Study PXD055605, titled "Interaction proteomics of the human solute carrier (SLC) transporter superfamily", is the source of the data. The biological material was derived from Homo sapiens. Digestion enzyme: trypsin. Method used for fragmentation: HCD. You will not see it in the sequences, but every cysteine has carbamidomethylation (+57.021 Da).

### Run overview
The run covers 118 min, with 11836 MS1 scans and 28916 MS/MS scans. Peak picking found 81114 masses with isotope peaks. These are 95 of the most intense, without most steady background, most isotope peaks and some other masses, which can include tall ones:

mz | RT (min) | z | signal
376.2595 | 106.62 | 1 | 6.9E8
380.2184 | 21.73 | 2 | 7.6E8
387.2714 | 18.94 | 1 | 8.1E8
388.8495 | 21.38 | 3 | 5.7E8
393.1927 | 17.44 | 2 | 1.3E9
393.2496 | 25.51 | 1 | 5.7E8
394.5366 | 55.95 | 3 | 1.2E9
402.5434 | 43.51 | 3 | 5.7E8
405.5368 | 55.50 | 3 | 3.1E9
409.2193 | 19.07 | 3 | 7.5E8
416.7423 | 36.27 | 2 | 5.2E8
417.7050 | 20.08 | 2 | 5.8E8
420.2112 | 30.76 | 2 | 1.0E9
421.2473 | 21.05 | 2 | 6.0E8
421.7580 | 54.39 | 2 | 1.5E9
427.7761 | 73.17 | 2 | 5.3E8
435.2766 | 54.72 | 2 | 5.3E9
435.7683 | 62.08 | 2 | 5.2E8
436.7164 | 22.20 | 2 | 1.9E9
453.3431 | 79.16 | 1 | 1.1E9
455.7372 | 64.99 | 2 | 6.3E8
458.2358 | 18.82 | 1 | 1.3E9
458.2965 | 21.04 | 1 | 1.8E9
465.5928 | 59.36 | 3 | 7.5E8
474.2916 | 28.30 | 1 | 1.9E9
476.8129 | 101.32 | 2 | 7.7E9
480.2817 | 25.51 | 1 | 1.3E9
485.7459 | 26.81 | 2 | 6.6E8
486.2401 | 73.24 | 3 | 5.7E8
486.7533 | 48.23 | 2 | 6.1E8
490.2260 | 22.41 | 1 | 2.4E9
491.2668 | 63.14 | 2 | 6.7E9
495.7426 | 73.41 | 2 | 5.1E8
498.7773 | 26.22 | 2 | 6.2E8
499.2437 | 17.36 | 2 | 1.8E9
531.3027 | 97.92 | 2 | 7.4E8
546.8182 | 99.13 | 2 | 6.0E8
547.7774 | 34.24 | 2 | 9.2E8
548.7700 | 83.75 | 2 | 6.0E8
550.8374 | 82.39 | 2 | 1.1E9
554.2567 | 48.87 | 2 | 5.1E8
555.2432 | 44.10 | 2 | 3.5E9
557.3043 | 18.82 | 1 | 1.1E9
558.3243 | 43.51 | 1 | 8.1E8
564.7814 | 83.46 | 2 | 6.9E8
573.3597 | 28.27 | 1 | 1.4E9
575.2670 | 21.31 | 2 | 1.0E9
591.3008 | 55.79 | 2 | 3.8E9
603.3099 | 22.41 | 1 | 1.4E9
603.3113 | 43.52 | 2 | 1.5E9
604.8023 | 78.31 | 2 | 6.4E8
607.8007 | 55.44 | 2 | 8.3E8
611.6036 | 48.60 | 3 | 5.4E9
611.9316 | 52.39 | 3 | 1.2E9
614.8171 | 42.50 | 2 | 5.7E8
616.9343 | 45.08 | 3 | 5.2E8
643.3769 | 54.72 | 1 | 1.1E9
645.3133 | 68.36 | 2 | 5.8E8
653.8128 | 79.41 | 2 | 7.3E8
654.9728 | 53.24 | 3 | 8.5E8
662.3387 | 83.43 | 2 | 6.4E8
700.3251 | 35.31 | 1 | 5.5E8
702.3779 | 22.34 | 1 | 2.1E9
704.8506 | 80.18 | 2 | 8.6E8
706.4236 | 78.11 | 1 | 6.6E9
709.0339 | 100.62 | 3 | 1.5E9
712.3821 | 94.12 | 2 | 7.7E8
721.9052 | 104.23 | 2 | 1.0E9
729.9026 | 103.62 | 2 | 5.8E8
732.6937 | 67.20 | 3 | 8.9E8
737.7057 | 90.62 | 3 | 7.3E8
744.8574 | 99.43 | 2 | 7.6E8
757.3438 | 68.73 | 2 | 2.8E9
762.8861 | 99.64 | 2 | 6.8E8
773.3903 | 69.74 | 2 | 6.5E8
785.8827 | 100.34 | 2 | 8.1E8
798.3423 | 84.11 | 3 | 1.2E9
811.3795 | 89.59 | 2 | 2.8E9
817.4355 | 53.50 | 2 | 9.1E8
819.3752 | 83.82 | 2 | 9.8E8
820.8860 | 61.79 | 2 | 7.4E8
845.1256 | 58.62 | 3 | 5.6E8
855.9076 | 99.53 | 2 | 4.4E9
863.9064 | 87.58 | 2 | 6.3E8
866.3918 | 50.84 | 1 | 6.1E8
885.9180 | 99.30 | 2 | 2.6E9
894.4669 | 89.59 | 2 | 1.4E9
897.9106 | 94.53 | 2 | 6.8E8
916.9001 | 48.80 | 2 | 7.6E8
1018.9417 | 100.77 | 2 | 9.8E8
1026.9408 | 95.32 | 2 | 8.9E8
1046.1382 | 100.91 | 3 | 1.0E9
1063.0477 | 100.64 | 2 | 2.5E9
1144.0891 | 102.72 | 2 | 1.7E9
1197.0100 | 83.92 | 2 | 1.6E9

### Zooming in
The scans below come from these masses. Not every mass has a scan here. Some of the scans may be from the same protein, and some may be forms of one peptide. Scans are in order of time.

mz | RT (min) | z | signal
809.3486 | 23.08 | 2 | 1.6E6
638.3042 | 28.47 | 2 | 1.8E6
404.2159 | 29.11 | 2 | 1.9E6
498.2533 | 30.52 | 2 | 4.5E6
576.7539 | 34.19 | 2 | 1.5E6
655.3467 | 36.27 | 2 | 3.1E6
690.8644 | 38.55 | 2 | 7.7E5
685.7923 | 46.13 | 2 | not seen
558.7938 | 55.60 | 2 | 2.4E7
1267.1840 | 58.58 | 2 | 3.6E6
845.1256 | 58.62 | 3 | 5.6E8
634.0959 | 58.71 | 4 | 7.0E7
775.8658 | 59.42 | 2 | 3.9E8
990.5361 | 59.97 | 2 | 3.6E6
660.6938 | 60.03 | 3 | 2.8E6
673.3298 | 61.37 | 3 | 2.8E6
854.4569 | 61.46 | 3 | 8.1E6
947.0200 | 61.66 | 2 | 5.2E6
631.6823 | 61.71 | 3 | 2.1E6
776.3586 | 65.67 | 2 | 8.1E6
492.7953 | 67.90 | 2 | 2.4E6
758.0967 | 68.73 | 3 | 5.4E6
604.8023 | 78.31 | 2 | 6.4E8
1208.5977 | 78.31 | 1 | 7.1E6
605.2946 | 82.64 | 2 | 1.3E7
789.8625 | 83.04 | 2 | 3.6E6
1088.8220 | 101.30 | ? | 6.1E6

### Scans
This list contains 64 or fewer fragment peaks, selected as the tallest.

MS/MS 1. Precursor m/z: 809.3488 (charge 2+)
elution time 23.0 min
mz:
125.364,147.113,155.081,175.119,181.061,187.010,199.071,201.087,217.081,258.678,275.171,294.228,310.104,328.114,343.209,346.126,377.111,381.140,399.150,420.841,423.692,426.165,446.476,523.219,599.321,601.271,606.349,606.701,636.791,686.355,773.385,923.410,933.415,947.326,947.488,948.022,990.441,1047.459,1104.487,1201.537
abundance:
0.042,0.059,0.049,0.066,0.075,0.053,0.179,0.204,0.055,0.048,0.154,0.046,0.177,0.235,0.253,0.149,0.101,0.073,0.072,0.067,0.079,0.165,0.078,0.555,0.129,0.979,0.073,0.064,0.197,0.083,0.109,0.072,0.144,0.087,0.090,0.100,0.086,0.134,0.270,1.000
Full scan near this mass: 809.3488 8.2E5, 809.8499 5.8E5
Rank 1: ESEAPGGGCSSGGAAPAR
Confidence in the match: 0.99
Lower-ranked matches: nothing close
Protein: Sodium- and chloride-dependent GABA transporter 3 (SLC6A11, P48066)
Identified fragments:
int. PG 155.08
y_1 175.12
b_2-H2O 199.07
int. EA 201.09
b_2 217.08
b_3-H2O 328.11
y_3 343.21
b_3 346.13
b_4-H2O 399.15
y_7 599.32
y_14^2 601.27
y_15^2 636.79
y_8 686.36
y_9 773.39
y_10 933.42
y_11 990.44
y_12 1047.46
y_13 1104.49
y_14 1201.54

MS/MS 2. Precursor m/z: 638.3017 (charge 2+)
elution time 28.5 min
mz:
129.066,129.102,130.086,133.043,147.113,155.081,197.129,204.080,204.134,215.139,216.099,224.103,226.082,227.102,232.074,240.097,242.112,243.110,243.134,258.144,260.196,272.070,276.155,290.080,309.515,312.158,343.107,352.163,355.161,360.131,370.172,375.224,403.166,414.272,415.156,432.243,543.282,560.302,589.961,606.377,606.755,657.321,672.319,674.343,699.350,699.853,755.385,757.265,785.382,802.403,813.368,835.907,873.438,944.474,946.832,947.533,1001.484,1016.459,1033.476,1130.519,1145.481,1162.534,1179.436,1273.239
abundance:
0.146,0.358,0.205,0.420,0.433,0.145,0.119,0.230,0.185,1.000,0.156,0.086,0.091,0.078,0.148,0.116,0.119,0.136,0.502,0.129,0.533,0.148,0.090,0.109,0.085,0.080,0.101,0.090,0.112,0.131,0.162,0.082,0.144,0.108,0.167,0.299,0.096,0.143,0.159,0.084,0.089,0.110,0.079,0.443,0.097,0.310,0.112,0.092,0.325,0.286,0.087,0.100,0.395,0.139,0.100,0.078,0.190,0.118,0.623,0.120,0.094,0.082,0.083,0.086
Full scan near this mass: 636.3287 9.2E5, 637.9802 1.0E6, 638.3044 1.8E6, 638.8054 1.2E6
Rank 1: LECAQNQGDIK
Confidence in the match: 0.99
Lower-ranked matches: nothing close
Protein: Coiled-coil-helix-coiled-coil-helix domain-containing protein 2 (CHCHD2, Q9Y6H1) (or a close relative)
Identified fragments:
y_1-H2O 129.10
y_1-NH3 130.09
C(cam) immonium 133.04
y_1 147.11
int. CA-CO 204.08
a_2 215.14
int. CA 232.07
int. QN 243.11
b_2 243.13
y_2 260.20
int. EC-H2O 272.07
int. EC 290.08
int. CAQ 360.13
y_3 375.22
b_3 403.17
int. NQGD 415.16
y_4 432.24
y_5-NH3 543.28
y_5 560.30
y_6-NH3 657.32
y_6 674.34
y_7-NH3 785.38
y_7 802.40
y_8 873.44
y_9-NH3 1016.46
y_9 1033.48
y_10-NH3 1145.48

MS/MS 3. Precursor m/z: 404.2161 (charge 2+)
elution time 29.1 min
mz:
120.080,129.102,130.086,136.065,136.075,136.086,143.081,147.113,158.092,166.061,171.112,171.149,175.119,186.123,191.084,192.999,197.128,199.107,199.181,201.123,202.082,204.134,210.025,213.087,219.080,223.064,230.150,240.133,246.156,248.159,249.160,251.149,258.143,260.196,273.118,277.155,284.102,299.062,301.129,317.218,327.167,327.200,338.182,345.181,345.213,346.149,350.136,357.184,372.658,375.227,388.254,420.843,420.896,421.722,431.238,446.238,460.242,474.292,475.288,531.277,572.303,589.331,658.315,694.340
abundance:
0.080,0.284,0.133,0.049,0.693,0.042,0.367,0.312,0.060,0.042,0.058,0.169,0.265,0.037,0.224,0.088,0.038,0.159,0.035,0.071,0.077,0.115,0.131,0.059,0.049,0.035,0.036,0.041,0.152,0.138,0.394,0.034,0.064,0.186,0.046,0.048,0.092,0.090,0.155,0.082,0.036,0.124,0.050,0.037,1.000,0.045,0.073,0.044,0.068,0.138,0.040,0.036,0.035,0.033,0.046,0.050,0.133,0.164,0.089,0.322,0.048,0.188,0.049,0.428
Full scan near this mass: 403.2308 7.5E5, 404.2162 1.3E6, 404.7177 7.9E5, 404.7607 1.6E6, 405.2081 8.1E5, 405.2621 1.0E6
Rank 1: IYADPTK
Confidence in the match: 0.99
Lower-ranked matches: nothing close
Protein: General transcription factor 3C polypeptide 5 (GTF3C5, Q9Y5Q8)
Identified fragments:
y_1-H2O 129.10
y_1-NH3 130.09
Y immonium 136.08
y_1 147.11
int. PT-CO 171.11
int. PT 199.11
int. DP 213.09
y_2-H2O 230.15
y_2 248.16
a_2 249.16
b_2 277.16
y_3-H2O 327.20
y_3 345.21
int. YAD 350.14
y_4 460.24
y_5 531.28
y_6 694.34

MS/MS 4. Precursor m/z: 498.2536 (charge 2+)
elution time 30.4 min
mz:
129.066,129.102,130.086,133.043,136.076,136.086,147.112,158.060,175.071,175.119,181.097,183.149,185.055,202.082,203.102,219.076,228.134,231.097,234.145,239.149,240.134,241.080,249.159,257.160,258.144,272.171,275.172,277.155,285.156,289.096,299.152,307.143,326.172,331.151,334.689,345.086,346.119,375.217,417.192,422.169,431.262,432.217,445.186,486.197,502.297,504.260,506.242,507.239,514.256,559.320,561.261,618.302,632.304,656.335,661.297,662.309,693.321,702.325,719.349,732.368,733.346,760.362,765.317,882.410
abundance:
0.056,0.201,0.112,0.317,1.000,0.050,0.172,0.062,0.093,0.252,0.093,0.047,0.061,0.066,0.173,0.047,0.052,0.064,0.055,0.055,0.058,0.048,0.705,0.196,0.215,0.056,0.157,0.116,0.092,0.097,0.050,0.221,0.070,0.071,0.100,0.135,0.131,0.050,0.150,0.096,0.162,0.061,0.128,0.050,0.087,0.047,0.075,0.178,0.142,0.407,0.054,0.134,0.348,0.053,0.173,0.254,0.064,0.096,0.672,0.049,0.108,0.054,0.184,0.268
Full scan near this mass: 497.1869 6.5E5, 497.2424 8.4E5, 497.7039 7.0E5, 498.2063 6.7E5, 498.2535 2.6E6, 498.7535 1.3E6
Rank 1: IYCGAGVQK
Confidence in the match: 0.99
Lower-ranked matches: nothing close
Protein: Protein-L-isoaspartate O-methyltransferase domain-containing protein 1 (PCMTD1, Q96MG8)
Identified fragments:
int. GA 129.07
y_1-H2O 129.10
y_1-NH3 130.09
C(cam) immonium 133.04
Y immonium 136.08
y_1 147.11
int. VQ 228.13
a_2 249.16
y_2-H2O 257.16
y_2-NH3 258.14
y_2 275.17
b_2 277.16
int. GVQ 285.16
int. CGA 289.10
int. CGAG 346.12
y_4 431.26
y_5 502.30
y_6 559.32
y_7-NH3 702.33
y_7 719.35
y_8 882.41

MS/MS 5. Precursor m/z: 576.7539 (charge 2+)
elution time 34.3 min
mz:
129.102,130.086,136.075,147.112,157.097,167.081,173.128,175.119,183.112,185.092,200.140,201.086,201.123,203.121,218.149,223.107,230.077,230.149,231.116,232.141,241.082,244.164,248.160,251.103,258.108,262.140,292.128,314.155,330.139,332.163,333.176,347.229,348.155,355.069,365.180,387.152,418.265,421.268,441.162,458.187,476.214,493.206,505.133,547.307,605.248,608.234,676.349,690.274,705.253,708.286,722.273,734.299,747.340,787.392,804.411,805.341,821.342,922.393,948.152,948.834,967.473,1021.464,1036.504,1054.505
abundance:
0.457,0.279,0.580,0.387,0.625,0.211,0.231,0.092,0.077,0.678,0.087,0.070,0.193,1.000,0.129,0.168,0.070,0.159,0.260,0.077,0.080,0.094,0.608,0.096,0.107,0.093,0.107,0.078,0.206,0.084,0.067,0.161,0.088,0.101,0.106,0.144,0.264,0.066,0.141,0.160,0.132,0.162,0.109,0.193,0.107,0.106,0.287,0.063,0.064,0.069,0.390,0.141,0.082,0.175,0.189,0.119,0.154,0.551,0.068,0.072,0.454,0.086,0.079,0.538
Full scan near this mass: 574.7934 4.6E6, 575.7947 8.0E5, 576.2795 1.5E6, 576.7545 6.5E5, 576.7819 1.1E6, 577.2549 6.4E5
Rank 1: MVTVNDCDAK
Confidence in the match: 0.99
Lower-ranked matches: nothing close
Protein: Sodium- and chloride-dependent GABA transporter 3 (SLC6A11, P48066)
Identified fragments:
y_1-H2O 129.10
y_1-NH3 130.09
y_1 147.11
y_2-H2O 200.14
y_2-NH3 201.12
a_2 203.12
y_2 218.15
b_2 231.12
b_3-H2O 314.16
b_3 332.16
y_3 333.18
y_4 493.21
int. NDCD 505.13
y_5 608.23
y_6-NH3 705.25
y_6 722.27
y_7 821.34
y_8 922.39
y_9 1021.46

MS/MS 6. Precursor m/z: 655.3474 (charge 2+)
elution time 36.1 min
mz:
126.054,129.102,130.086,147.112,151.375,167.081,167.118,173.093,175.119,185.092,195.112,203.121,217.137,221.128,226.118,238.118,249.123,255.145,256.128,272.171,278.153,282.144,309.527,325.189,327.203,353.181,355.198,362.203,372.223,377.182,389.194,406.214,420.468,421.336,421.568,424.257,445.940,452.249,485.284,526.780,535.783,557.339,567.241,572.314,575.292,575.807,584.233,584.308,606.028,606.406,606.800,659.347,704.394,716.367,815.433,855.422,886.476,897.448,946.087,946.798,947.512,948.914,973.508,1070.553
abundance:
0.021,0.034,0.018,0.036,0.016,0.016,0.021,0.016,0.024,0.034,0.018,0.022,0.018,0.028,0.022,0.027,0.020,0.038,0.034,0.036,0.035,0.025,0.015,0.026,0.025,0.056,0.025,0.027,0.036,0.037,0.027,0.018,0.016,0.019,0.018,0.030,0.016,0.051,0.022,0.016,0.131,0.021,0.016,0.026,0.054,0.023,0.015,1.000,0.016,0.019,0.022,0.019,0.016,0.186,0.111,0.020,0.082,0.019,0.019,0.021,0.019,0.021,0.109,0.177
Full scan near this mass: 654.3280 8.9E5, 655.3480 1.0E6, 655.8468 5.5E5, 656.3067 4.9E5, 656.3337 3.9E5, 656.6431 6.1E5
Rank 1: AAPPSAVGSSAAAPR
Confidence in the match: 0.99
Lower-ranked matches: nothing close
Protein: Coiled-coil-helix-coiled-coil-helix domain-containing protein 2 (CHCHD2, Q9Y6H1) (or a close relative)
Identified fragments:
int. PS-H2O 167.08
int. PP-CO 167.12
y_1 175.12
int. PS 185.09
int. PP 195.11
int. PSA-H2O 238.12
y_2-NH3 255.15
int. PSA 256.13
y_2 272.17
int. PPS 282.14
int. APPS 353.18
int. PSAV 355.20
int. PPSAV 452.25
y_5 485.28
y_12-H2O^2 526.78
y_12^2 535.78
y_6 572.31
y_13^2 584.31
y_7 659.35
y_8 716.37
y_9 815.43
y_10 886.48
y_11 973.51
y_12 1070.55

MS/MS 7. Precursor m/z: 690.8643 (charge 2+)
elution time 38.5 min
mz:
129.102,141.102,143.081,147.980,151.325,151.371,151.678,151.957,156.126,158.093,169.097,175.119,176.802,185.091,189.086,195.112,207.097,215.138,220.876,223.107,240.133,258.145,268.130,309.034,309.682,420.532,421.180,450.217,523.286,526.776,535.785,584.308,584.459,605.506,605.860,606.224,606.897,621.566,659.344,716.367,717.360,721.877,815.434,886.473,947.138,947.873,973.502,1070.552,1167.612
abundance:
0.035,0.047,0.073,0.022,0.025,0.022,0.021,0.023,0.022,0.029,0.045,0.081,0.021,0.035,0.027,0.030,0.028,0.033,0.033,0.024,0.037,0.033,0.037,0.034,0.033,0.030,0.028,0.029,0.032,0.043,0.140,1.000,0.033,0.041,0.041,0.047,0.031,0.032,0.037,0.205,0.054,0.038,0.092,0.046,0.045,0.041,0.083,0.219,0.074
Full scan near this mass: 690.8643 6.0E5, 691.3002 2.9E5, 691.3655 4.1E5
Against scan 6, this peptide measures about 71.03 Da heavier. Shared peaks include that scan's y_7, y_8, y_9, y_10, y_11, y_12, y_12^2 and y_13^2.
Rank 1: AAAPPSAVGSSAAAPR
Confidence in the match: 0.99
Lower-ranked matches: nothing close
Protein: Coiled-coil-helix-coiled-coil-helix domain-containing protein 2 (CHCHD2, Q9Y6H1) (or a close relative)
Identified fragments:
int. AP-CO 141.10
b_2 143.08
y_1-NH3 158.09
int. AP 169.10
y_1 175.12
int. PS 185.09
int. PP 195.11
int. AAP 240.13
int. SAV 258.15
y_12-H2O^2 526.78
y_12^2 535.79
y_13^2 584.31
y_7 659.34
y_8 716.37
y_9 815.43
y_10 886.47
y_11 973.50
y_12 1070.55
y_13 1167.61

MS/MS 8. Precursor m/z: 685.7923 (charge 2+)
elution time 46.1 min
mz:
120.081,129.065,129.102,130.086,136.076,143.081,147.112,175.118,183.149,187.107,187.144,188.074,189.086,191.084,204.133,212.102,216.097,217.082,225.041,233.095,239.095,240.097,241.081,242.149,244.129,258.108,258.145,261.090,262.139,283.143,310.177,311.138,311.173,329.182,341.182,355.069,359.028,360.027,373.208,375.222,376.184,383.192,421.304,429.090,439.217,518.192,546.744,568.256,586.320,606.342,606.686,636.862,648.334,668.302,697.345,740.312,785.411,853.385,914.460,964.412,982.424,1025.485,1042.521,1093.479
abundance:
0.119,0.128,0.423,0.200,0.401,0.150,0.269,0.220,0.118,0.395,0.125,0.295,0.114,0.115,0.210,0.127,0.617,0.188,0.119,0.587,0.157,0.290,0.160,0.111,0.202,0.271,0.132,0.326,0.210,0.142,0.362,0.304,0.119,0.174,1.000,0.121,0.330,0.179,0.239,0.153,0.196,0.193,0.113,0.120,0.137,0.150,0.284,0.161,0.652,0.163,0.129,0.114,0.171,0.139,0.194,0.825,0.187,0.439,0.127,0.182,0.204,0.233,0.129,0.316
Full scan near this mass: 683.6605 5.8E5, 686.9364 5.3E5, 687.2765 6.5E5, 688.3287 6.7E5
Rank 1: MEQELGDEEYK
Confidence in the match: 0.99
Lower-ranked matches: nothing close
Protein: Guanine nucleotide exchange protein SMCR8 (SMCR8, Q8TEV9)
Identified fragments:
y_1-H2O 129.10
y_1-NH3 130.09
Y immonium 136.08
y_1 147.11
a_2 233.10
b_2 261.09
y_2 310.18
y_3 439.22
b_4 518.19
y_9-H2O^2 546.74
y_4 568.26
y_6 740.31
y_7 853.39
y_8-H2O 964.41
y_8 982.42
y_9-NH3 1093.48

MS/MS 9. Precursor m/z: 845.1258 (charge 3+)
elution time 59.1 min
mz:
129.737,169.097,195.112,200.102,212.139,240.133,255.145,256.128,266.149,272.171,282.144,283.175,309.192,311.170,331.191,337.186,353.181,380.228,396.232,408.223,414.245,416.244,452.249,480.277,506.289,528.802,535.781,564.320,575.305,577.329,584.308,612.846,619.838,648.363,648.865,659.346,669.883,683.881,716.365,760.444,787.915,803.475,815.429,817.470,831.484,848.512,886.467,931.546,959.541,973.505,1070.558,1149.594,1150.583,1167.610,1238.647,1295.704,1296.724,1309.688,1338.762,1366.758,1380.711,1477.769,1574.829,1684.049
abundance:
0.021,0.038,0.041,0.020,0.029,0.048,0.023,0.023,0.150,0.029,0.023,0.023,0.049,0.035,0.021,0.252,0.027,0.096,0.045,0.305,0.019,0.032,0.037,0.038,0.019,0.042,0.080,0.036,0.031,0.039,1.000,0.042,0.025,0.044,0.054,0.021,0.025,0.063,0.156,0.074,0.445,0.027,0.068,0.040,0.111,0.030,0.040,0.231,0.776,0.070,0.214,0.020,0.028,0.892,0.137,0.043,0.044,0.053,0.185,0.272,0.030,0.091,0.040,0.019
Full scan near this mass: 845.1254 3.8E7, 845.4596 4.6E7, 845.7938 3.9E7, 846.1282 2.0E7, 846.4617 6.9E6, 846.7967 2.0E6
Relative to scan 7, the neutral mass is about 1152.64 Da heavier. The peaks in common include scan 7's y_8, y_9, y_10, y_11, y_12, y_12^2, y_13 and y_13^2. Moved by the same mass: scan 7's b_2 to 1295.70 (b_14 here).
Rank 1: AAPRPAPVAQPPAAAPPSAVGSSAAAPR
Confidence in the match: 0.99
Lower-ranked matches: nothing close
Protein: Coiled-coil-helix-coiled-coil-helix domain-containing protein 2 (CHCHD2, Q9Y6H1) (or a close relative)
Identified fragments:
int. AP 169.10
int. PP 195.11
int. AQ 200.10
a_3 212.14
b_3 240.13
y_2-NH3 255.15
int. PSA 256.13
int. PAP 266.15
y_2 272.17
int. PPS 282.14
int. PAAA 311.17
b_7^2 331.19
int. PPAA 337.19
int. APPS 353.18
b_4 396.23
y_9^2 408.22
y_4 414.25
b_9^2 416.24
int. PPSAV 452.25
b_10^2 480.28
b_11^2 528.80
y_12^2 535.78
b_6 564.32
y_13-H2O^2 575.31
b_12^2 577.33
y_13^2 584.31
b_13^2 612.85
b_14^2 648.36
b_14^2 isotope 648.87
y_7 659.35
b_15^2 683.88
y_8 716.37
b_8 760.44
y_18^2 787.92
y_9 815.43
b_9 831.48
y_10 886.47
a_10 931.55
b_10 959.54
y_11 973.51
y_12 1070.56
y_13-H2O 1149.59
y_13-NH3 1150.58
y_13 1167.61
y_14 1238.65
b_14 1295.70
y_15 1309.69
a_15 1338.76
b_15 1366.76
y_16 1380.71
y_17 1477.77
y_18 1574.83

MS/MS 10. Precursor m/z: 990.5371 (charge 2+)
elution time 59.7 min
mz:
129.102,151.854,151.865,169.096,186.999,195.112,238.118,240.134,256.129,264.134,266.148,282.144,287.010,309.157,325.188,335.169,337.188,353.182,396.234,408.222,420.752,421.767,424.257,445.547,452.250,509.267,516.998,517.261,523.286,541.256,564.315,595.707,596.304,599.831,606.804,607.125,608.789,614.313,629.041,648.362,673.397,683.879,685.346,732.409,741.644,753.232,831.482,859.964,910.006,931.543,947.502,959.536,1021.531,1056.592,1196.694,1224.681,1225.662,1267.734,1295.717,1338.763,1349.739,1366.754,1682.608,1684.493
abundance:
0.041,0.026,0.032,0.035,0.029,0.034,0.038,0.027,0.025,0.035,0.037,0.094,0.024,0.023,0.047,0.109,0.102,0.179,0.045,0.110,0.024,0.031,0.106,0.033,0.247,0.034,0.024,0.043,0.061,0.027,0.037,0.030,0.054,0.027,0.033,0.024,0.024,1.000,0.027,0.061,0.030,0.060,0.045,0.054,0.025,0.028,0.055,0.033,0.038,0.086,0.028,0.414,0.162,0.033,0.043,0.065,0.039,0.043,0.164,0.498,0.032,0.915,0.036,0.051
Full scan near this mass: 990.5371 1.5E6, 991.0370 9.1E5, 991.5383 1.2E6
Against scan 9, this peptide measures about 553.30 Da lighter. The peaks in common include scan 9's b_3, b_4, b_9, b_10, b_14, b_14^2, b_15 and b_15^2. Shifted by that mass: that scan's y_12 to 517.26 (y_6 here), y_13 to 614.31 (y_7 here), y_14 to 685.35 (y_8 here), y_18 to 1021.53 (y_12 here).
Rank 1: AAPRPAPVAQPPAAAPPSAVGS
Confidence in the match: 0.99
Lower-ranked matches: nothing close
Protein: Coiled-coil-helix-coiled-coil-helix domain-containing protein 2 (CHCHD2, Q9Y6H1) (or a close relative)
Identified fragments:
int. AP 169.10
int. PP 195.11
int. PSA-H2O 238.12
b_3 240.13
int. PSA 256.13
int. PPS-H2O 264.13
int. PAP 266.15
int. PPS 282.14
int. PPAA 337.19
int. APPS 353.18
b_4 396.23
int. PPAAA 408.22
int. PPSAV 452.25
int. PPSAVG 509.27
y_6 517.26
int. PAPVAQ 564.32
y_7-H2O 596.30
y_7 614.31
b_14^2 648.36
b_15^2 683.88
y_8 685.35
b_16^2 732.41
b_9 831.48
b_19^2 859.96
a_10 931.54
b_10 959.54
y_12 1021.53
b_11 1056.59
a_13 1196.69
b_13 1224.68
b_14 1295.72
a_15 1338.76
b_15-NH3 1349.74
b_15 1366.75

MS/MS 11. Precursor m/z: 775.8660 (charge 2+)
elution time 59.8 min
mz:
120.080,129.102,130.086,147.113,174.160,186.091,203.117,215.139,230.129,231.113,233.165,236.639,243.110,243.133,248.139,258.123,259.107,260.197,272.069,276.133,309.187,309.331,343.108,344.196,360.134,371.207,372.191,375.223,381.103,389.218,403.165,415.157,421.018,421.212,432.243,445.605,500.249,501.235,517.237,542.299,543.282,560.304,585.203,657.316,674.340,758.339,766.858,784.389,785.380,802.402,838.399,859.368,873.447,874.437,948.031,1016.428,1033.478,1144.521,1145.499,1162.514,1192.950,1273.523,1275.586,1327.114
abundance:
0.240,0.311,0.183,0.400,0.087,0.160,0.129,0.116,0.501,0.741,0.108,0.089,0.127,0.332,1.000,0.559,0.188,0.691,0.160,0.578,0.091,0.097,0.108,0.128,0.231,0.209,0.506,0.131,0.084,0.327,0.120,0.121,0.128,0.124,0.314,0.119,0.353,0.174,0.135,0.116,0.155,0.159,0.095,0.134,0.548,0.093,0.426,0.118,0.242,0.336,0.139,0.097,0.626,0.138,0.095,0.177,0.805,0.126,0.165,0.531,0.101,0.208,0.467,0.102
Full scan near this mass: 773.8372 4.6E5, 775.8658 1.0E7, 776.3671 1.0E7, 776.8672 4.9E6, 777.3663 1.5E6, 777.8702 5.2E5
Compared with scan 2, the neutral mass is about 275.13 Da heavier. The peaks in common include scan 2's y_2, y_3, y_4, y_5, y_6, y_7, y_8 and y_9.
Rank 1: QFLECAQNQGDIK
Confidence in the match: 0.99
Lower-ranked matches: nothing close
Protein: Coiled-coil-helix-coiled-coil-helix domain-containing protein 2 (CHCHD2, Q9Y6H1) (or a close relative)
Identified fragments:
F immonium 120.08
y_1-H2O 129.10
y_1-NH3 130.09
y_1 147.11
int. LE-CO 215.14
int. QN 243.11
int. LE 243.13
a_2 248.14
b_2-H2O 258.12
b_2-NH3 259.11
y_2 260.20
b_2 276.13
int. CAQ 360.13
b_3-H2O 371.21
b_3-NH3 372.19
y_3 375.22
b_3 389.22
int. LEC 403.17
int. NQGD 415.16
y_4 432.24
b_4-H2O 500.25
b_4-NH3 501.24
y_9^2 517.24
y_5-H2O 542.30
y_5-NH3 543.28
y_5 560.30
y_6-NH3 657.32
y_6 674.34
parent-H2O^2 766.86
y_7-H2O 784.39
y_7-NH3 785.38
y_7 802.40
b_7-H2O 859.37
y_8 873.45
y_9 1033.48
y_10-NH3 1145.50
y_10 1162.51
b_11-H2O 1273.52
y_11 1275.59

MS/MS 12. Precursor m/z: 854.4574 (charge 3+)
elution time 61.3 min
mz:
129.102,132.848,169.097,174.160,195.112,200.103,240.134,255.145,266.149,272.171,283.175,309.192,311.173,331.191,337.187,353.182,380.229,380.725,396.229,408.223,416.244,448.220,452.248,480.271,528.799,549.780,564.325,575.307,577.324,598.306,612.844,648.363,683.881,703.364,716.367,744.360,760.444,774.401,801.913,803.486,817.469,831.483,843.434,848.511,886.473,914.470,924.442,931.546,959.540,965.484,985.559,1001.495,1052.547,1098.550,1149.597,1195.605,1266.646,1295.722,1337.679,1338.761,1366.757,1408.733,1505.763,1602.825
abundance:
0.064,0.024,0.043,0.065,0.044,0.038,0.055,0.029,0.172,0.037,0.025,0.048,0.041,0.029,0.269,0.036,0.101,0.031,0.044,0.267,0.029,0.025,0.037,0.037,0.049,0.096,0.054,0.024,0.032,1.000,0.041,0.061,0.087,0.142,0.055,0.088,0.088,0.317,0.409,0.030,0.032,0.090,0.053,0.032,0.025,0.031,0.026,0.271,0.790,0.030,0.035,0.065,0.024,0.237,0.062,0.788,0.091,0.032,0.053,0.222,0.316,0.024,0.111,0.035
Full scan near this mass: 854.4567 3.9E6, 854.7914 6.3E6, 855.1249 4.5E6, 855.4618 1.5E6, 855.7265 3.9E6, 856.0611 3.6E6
Rank 1: AAPRPAPVAQPPAAAPPSAVGSS(+27.99)AAAPR
Confidence in the match: 0.40
Lower-ranked matches: AAPRPAPVAQPPAAAPPSAVGS(+27.99)SAAAPR 0.40; another sequence or form 0.20
Protein: Coiled-coil-helix-coiled-coil-helix domain-containing protein 2 (CHCHD2, Q9Y6H1) (or a close relative)
Identified fragments (best match):
int. AP 169.10
int. PP 195.11
int. AQ 200.10
b_3 240.13
y_2-NH3 255.15
int. PAP 266.15
y_2 272.17
int. PAAA 311.17
b_7^2 331.19
int. PPAA 337.19
int. APPS 353.18
b_8^2 380.73
int. PPAAA 408.22
b_9^2 416.24
int. PPSAV 452.25
b_10^2 480.27
b_11^2 528.80
y_12^2 549.78
b_6 564.33
b_12^2 577.32
y_13^2 598.31
b_13^2 612.84
b_14^2 648.36
b_15^2 683.88
y_8 744.36
b_8 760.44
y_18^2 801.91
a_9 803.49
b_9 831.48
y_9 843.43
y_10 914.47
a_10 931.55
b_10 959.54
y_11 1001.50
y_12 1098.55
y_13 1195.61
y_14 1266.65
b_14 1295.72
y_15 1337.68
a_15 1338.76
b_15 1366.76
y_17 1505.76
y_18 1602.83

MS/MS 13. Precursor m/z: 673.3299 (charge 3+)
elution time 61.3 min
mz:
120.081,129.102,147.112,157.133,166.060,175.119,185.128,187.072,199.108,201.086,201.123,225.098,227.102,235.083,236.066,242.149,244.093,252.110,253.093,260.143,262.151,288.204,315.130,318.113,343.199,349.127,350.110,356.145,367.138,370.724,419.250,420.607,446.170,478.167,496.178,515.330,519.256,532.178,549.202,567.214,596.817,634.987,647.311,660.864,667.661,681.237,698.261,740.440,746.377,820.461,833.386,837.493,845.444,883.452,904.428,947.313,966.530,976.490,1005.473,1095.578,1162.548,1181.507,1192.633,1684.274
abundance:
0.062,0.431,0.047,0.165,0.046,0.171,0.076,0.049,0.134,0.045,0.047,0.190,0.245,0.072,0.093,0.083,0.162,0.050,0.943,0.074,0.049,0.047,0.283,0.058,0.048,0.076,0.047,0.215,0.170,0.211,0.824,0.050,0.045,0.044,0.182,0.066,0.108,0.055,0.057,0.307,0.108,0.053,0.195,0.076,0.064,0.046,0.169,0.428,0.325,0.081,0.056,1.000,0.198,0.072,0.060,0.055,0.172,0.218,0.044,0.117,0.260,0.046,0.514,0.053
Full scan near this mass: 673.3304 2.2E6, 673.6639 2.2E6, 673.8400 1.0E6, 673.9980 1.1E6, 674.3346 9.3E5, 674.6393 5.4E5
Rank 1: DHNEAMKPEEPPQNLLR
Confidence in the match: 0.99
Lower-ranked matches: nothing close
Protein: Protein-L-isoaspartate O-methyltransferase domain-containing protein 1 (PCMTD1, Q96MG8)
Identified fragments:
y_1 175.12
int. PE-CO 199.11
int. EA 201.09
a_2 225.10
int. PE 227.10
b_2-H2O 235.08
int. NE 244.09
int. HN 252.11
b_2 253.09
int. MK 260.14
y_2 288.20
int. NEA 315.13
b_3-H2O 349.13
b_3-NH3 350.11
int. PEE 356.15
b_3 367.14
y_6^2 370.72
y_7^2 419.25
int. NEAM 446.17
b_4-H2O 478.17
b_4 496.18
y_4 515.33
b_5-H2O 549.20
b_5 567.21
y_10^2 596.82
y_16^3 634.99
y_11^2 660.86
parent-NH3^3 667.66
b_6-NH3 681.24
b_6 698.26
y_6 740.44
y_7-NH3 820.46
y_7 837.49
y_15^2 883.45
y_8 966.53
y_9 1095.58
y_10 1192.63
Probable co-eluting peptide: ALGEMVVQQESR (2+), giving b_2 185.13, b_3 242.15, y_2 262.15, y_5 647.31, y_6 746.38, y_7 845.44, y_8 976.49, y_10 1162.55

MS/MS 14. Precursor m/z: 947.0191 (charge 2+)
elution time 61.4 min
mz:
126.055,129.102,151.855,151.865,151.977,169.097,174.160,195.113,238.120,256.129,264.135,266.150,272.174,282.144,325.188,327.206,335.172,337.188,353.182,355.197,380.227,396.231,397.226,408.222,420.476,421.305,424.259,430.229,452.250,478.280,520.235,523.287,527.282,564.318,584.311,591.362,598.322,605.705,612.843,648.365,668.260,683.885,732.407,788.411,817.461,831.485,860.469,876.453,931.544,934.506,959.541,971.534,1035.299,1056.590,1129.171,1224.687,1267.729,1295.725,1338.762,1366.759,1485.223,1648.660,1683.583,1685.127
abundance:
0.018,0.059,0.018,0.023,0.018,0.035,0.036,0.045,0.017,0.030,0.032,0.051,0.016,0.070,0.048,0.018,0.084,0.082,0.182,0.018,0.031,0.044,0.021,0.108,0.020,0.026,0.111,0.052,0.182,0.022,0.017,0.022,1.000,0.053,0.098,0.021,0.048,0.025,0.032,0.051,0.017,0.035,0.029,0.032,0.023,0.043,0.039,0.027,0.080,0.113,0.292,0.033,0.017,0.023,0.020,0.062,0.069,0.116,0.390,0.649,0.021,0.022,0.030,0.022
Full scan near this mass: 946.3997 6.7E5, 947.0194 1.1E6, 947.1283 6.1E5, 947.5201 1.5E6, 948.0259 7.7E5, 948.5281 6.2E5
Compared with scan 10, this peptide measures about 87.04 Da lighter. Recurring here: that scan's b_10, b_11, b_13, b_14, b_14^2, b_15, b_15^2 and b_16^2. Shifted by that mass: that scan's y_6 to 430.23 (y_5 here), y_7 to 527.28 (y_6 here), y_8 to 598.32 (y_7 here), y_12 to 934.51 (y_11 here).
Rank 1: AAPRPAPVAQPPAAAPPSAVG
Confidence in the match: 0.90
Lower-ranked matches: nothing close
Protein: Coiled-coil-helix-coiled-coil-helix domain-containing protein 2 (CHCHD2, Q9Y6H1) (or a close relative)
Identified fragments:
int. AP 169.10
int. PP 195.11
int. PSA-H2O 238.12
int. PSA 256.13
int. PPS-H2O 264.14
int. PAP 266.15
int. PPS 282.14
int. PPAA 337.19
int. APPS 353.18
int. PSAV 355.20
b_4 396.23
int. PPAAA 408.22
y_5 430.23
int. PPSAV 452.25
y_6 527.28
b_6 564.32
y_7 598.32
b_13^2 612.84
b_14^2 648.37
b_15^2 683.89
b_16^2 732.41
b_9 831.49
a_10 931.54
y_11 934.51
b_10 959.54
b_11 1056.59
b_13 1224.69
a_14 1267.73
b_14 1295.73
a_15 1338.76
b_15 1366.76

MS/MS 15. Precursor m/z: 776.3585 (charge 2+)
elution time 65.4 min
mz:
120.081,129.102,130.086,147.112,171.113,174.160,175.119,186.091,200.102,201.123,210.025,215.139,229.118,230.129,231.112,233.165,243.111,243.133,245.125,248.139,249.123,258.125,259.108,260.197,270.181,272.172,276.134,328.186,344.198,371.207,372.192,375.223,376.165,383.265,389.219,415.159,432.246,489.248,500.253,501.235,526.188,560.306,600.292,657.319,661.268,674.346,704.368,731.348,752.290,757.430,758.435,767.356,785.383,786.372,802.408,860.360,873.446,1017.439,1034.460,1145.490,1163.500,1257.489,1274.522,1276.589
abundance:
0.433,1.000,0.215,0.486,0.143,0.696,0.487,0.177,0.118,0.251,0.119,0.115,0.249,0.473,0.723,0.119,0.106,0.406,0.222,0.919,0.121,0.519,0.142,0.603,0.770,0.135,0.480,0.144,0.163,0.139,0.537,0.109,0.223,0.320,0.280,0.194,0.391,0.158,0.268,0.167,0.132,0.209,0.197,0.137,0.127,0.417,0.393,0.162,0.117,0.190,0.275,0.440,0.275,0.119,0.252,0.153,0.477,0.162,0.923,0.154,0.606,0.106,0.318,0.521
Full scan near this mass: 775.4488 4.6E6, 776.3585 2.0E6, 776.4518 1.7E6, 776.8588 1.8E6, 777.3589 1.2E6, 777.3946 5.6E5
Against scan 11, this peptide measures about 0.99 Da heavier. Recurring here: scan 11's b_2, b_3, y_1, y_2, y_3, y_4, y_5 and y_6. Moved by the same mass: scan 11's y_9 to 1034.46, y_10 to 1163.50, y_11 to 1276.59.
Rank 1: QFLECAQ(+0.98)NQGDIK
Confidence in the match: 0.55
Lower-ranked matches: another sequence or form 0.45
Protein: Coiled-coil-helix-coiled-coil-helix domain-containing protein 2 (CHCHD2, Q9Y6H1) (or a close relative), if the peptide is right
Identified fragments:
F immonium 120.08
y_1-H2O 129.10
y_1-NH3 130.09
y_1 147.11
int. DI-CO 201.12
int. LE-CO 215.14
int. DI 229.12
int. NQ 243.11
int. LE 243.13
a_2 248.14
b_2-H2O 258.13
b_2-NH3 259.11
y_2 260.20
b_2 276.13
b_3-H2O 371.21
b_3-NH3 372.19
y_3 375.22
b_3 389.22
int. NQGD 415.16
y_4 432.25
b_4-H2O 500.25
b_4-NH3 501.24
y_5 560.31
y_6-NH3 657.32
b_5-NH3 661.27
y_6 674.35
parent-H2O^2 767.36
y_7-H2O 785.38
y_7-NH3 786.37
b_7-H2O 860.36
y_9-NH3 1017.44
y_9 1034.46
y_10-H2O 1145.49
y_10 1163.50
b_11-H2O 1274.52
y_11 1276.59

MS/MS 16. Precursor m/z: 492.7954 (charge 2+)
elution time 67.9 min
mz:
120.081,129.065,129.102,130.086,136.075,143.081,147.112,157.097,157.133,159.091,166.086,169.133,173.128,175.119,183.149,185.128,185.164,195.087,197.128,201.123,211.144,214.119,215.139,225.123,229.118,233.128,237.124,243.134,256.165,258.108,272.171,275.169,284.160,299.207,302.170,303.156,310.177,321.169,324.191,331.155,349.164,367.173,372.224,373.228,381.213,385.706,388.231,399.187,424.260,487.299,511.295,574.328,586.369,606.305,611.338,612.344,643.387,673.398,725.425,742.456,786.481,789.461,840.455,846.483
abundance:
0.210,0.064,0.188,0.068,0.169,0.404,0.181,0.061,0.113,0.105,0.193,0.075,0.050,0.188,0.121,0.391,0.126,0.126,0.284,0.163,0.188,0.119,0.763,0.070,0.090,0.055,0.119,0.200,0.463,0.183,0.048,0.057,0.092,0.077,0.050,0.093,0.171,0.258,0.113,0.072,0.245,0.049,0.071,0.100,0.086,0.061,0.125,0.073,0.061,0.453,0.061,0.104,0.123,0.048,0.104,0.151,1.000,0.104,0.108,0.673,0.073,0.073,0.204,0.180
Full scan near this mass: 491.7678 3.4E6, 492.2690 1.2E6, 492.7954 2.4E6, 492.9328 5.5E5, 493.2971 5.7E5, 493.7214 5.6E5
Rank 1: EIVGVVNVR
Confidence in the match: 0.99
Lower-ranked matches: nothing close
Protein: Man(5)GlcNAc(2)-PP-dolichol translocation protein RFT1 (RFT1, Q96AA3)
Identified fragments:
y_1 175.12
a_2 215.14
b_2-H2O 225.12
b_2 243.13
int. VGV 256.17
b_3-H2O 324.19
b_4-H2O 381.21
y_3 388.23
y_4 487.30
y_5 586.37
y_6 643.39
y_7-NH3 725.43
y_7 742.46

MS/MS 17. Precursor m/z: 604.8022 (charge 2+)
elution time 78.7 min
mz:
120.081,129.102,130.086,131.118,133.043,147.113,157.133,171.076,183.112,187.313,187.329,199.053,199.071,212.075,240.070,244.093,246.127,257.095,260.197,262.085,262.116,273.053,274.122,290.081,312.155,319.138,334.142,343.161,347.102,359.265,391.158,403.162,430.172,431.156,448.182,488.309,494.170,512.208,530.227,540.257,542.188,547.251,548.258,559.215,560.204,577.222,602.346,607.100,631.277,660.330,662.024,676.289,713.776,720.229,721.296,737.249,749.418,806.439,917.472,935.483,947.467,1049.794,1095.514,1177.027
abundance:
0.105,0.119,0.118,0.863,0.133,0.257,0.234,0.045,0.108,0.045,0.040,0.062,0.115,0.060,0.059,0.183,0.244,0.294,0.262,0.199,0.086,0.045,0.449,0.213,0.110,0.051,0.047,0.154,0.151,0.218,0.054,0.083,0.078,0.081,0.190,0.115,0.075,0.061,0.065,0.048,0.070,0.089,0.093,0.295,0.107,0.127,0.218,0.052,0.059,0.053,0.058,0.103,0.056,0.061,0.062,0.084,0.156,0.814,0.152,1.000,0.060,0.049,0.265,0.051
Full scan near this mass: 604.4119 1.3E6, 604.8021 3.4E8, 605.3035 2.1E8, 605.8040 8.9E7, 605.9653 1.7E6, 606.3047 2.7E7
Rank 1: LCEGFNEVLK
Confidence in the match: 0.99
Lower-ranked matches: nothing close
Protein: Coiled-coil-helix-coiled-coil-helix domain-containing protein 2 (CHCHD2, Q9Y6H1)
Identified fragments:
F immonium 120.08
y_1-H2O 129.10
y_1-NH3 130.09
C(cam) immonium 133.04
y_1 147.11
int. NE 244.09
a_2 246.13
y_2 260.20
int. CE-CO 262.09
int. FN 262.12
b_2 274.12
int. CE 290.08
int. GFN 319.14
int. EGF 334.14
int. NEV 343.16
int. CEG 347.10
y_3 359.27
int. FNE 391.16
b_3 403.16
int. EGFN 448.18
y_4 488.31
int. CEGF 494.17
y_9^2 548.26
y_5 602.35
b_6 721.30
y_6 749.42
y_7 806.44
y_8-H2O 917.47
y_8 935.48
y_9 1095.51

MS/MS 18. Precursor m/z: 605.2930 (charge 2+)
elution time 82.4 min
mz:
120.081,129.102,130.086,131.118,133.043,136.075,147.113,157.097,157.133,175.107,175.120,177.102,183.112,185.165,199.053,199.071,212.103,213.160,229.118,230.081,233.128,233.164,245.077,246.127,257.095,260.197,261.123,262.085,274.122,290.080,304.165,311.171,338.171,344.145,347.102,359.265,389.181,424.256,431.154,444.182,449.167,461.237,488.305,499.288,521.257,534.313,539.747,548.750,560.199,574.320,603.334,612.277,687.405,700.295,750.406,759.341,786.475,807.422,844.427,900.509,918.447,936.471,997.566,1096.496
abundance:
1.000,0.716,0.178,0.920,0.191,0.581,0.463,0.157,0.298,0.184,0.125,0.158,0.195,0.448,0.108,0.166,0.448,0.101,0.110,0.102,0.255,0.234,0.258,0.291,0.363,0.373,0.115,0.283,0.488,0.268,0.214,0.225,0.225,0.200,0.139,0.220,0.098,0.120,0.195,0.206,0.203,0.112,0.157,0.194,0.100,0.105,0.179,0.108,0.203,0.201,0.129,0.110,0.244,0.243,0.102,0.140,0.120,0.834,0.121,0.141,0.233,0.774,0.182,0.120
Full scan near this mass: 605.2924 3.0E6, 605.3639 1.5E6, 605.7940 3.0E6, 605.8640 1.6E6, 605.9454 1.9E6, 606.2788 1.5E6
Against scan 17, the neutral mass is about 0.98 Da heavier. The peaks in common include scan 17's b_2, y_1, y_2, y_3 and y_4. Shifted by that mass: scan 17's y_5 to 603.33, y_6 to 750.41, y_7 to 807.42, y_8 to 936.47, y_9 to 1096.50.
Rank 1: LCEGFN(+0.98)EVLK
Confidence in the match: 0.99
Lower-ranked matches: nothing close
Protein: Coiled-coil-helix-coiled-coil-helix domain-containing protein 2 (CHCHD2, Q9Y6H1)
Identified fragments:
F immonium 120.08
y_1-H2O 129.10
y_1-NH3 130.09
C(cam) immonium 133.04
y_1 147.11
a_2 246.13
y_2 260.20
b_2 274.12
int. N(+0.98)EV 344.15
int. CEG 347.10
y_3 359.27
int. EGFN(+0.98) 449.17
y_4 488.31
y_9-H2O^2 539.75
y_9^2 548.75
y_5 603.33
y_6 750.41
y_7 807.42
y_8-H2O 918.45
y_8 936.47
y_9 1096.50

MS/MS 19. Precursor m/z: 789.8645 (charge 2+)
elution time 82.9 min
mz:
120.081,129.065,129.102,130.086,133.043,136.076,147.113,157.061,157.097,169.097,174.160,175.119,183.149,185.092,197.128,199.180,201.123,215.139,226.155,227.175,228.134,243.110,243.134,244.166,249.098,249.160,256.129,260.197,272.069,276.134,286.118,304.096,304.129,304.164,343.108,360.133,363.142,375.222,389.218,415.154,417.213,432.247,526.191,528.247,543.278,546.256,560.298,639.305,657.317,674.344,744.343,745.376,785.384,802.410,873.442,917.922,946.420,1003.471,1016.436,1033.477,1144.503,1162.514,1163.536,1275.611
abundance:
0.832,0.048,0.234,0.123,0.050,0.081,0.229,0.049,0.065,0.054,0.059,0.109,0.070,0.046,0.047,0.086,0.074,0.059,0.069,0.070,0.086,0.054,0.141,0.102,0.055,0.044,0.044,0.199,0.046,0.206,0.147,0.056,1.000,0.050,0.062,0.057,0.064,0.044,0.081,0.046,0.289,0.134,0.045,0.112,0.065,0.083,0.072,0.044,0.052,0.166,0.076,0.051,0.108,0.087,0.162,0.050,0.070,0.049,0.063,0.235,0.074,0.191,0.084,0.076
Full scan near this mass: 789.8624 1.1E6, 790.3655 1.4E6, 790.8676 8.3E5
Relative to scan 11, this peptide measures about 28.00 Da heavier. Shared peaks include that scan's y_4, y_5, y_6, y_7, y_8, y_9, y_10 and y_11. Moved by the same mass: that scan's b_2 to 304.13, b_3 to 417.21.
Rank 1: (+27.99)-QFLECAQNQGDIK
Confidence in the match: 0.90
Lower-ranked matches: nothing close
Protein: Coiled-coil-helix-coiled-coil-helix domain-containing protein 2 (CHCHD2, Q9Y6H1) (or a close relative)
Identified fragments:
F immonium 120.08
a_1 129.07
y_1-H2O 129.10
y_1-NH3 130.09
C(cam) immonium 133.04
y_1 147.11
b_1 157.06
int. LE-CO 215.14
int. QN 243.11
int. LE 243.13
y_2 260.20
a_2 276.13
b_2-H2O 286.12
b_2 304.13
int. CAQ 360.13
y_3 375.22
a_3 389.22
int. NQGD 415.15
b_3 417.21
y_4 432.25
b_4-H2O 528.25
y_5-NH3 543.28
b_4 546.26
y_5 560.30
y_6-NH3 657.32
y_6 674.34
y_7-NH3 785.38
y_7 802.41
y_8 873.44
y_9-NH3 1016.44
y_9 1033.48
y_10-H2O 1144.50
y_10 1162.51
y_11 1275.61

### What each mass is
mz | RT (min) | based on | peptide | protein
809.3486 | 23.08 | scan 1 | ESEAPGGGCSSGGAAPAR | SLC6A11
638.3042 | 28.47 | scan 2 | LECAQNQGDIK | CHCHD2 (or a close relative)
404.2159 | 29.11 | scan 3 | IYADPTK | GTF3C5
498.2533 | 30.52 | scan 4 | IYCGAGVQK | PCMTD1
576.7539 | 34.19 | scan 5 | MVTVNDCDAK | SLC6A11
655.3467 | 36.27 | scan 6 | AAPPSAVGSSAAAPR | CHCHD2 (or a close relative)
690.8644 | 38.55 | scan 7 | AAAPPSAVGSSAAAPR | CHCHD2 (or a close relative)
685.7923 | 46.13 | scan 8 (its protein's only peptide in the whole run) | MEQELGDEEYK | SMCR8 (rests on one peptide)
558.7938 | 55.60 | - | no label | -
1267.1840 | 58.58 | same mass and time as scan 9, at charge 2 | AAPRPAPVAQPPAAAPPSAVGSSAAAPR | CHCHD2 (or a close relative)
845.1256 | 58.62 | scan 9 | AAPRPAPVAQPPAAAPPSAVGSSAAAPR | CHCHD2 (or a close relative)
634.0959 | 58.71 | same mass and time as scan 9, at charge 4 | AAPRPAPVAQPPAAAPPSAVGSSAAAPR | CHCHD2 (or a close relative)
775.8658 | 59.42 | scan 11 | QFLECAQNQGDIK | CHCHD2 (or a close relative)
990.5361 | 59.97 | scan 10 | AAPRPAPVAQPPAAAPPSAVGS | CHCHD2 (or a close relative)
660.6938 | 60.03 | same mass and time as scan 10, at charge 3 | AAPRPAPVAQPPAAAPPSAVGS | CHCHD2 (or a close relative)
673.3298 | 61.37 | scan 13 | DHNEAMKPEEPPQNLLR | PCMTD1
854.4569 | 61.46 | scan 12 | AAPRPAPVAQPPAAAPPSAVGSS(+27.99)AAAPR (site uncertain) | CHCHD2 (or a close relative)
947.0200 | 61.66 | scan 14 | AAPRPAPVAQPPAAAPPSAVG | CHCHD2 (or a close relative)
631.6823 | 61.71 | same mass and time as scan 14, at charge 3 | AAPRPAPVAQPPAAAPPSAVG | CHCHD2 (or a close relative)
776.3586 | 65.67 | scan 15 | QFLECAQ(+0.98)NQGDIK (uncertain) | CHCHD2 (or a close relative), if the peptide is right
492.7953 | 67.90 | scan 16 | EIVGVVNVR | RFT1
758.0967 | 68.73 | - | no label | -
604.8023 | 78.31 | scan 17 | LCEGFNEVLK | CHCHD2
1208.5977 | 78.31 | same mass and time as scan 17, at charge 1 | LCEGFNEVLK | CHCHD2
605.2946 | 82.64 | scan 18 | LCEGFN(+0.98)EVLK | CHCHD2
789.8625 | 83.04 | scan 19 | (+27.99)-QFLECAQNQGDIK | CHCHD2 (or a close relative)
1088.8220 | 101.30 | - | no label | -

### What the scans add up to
- Scans 1 and 5: 2 peptides of Sodium- and chloride-dependent GABA transporter 3 (SLC6A11, P48066). These scans cover residues 20-37 and 606-615 of its 632 residues.
- Scans 2, 6, 7, 9, 10, 11, 12, 14, 17, 18 and 19: 8 peptides of Coiled-coil-helix-coiled-coil-helix domain-containing protein 2 (CHCHD2, Q9Y6H1). These scans cover residues 24-51 and 120-142 of its 151 residues. 7 of the peptides could also come from a close relative. Scan 15 may belong here too.
- Scans 4 and 13: 2 peptides of Protein-L-isoaspartate O-methyltransferase domain-containing protein 1 (PCMTD1, Q96MG8). These scans cover residues 163-171 and 319-335 of its 357 residues.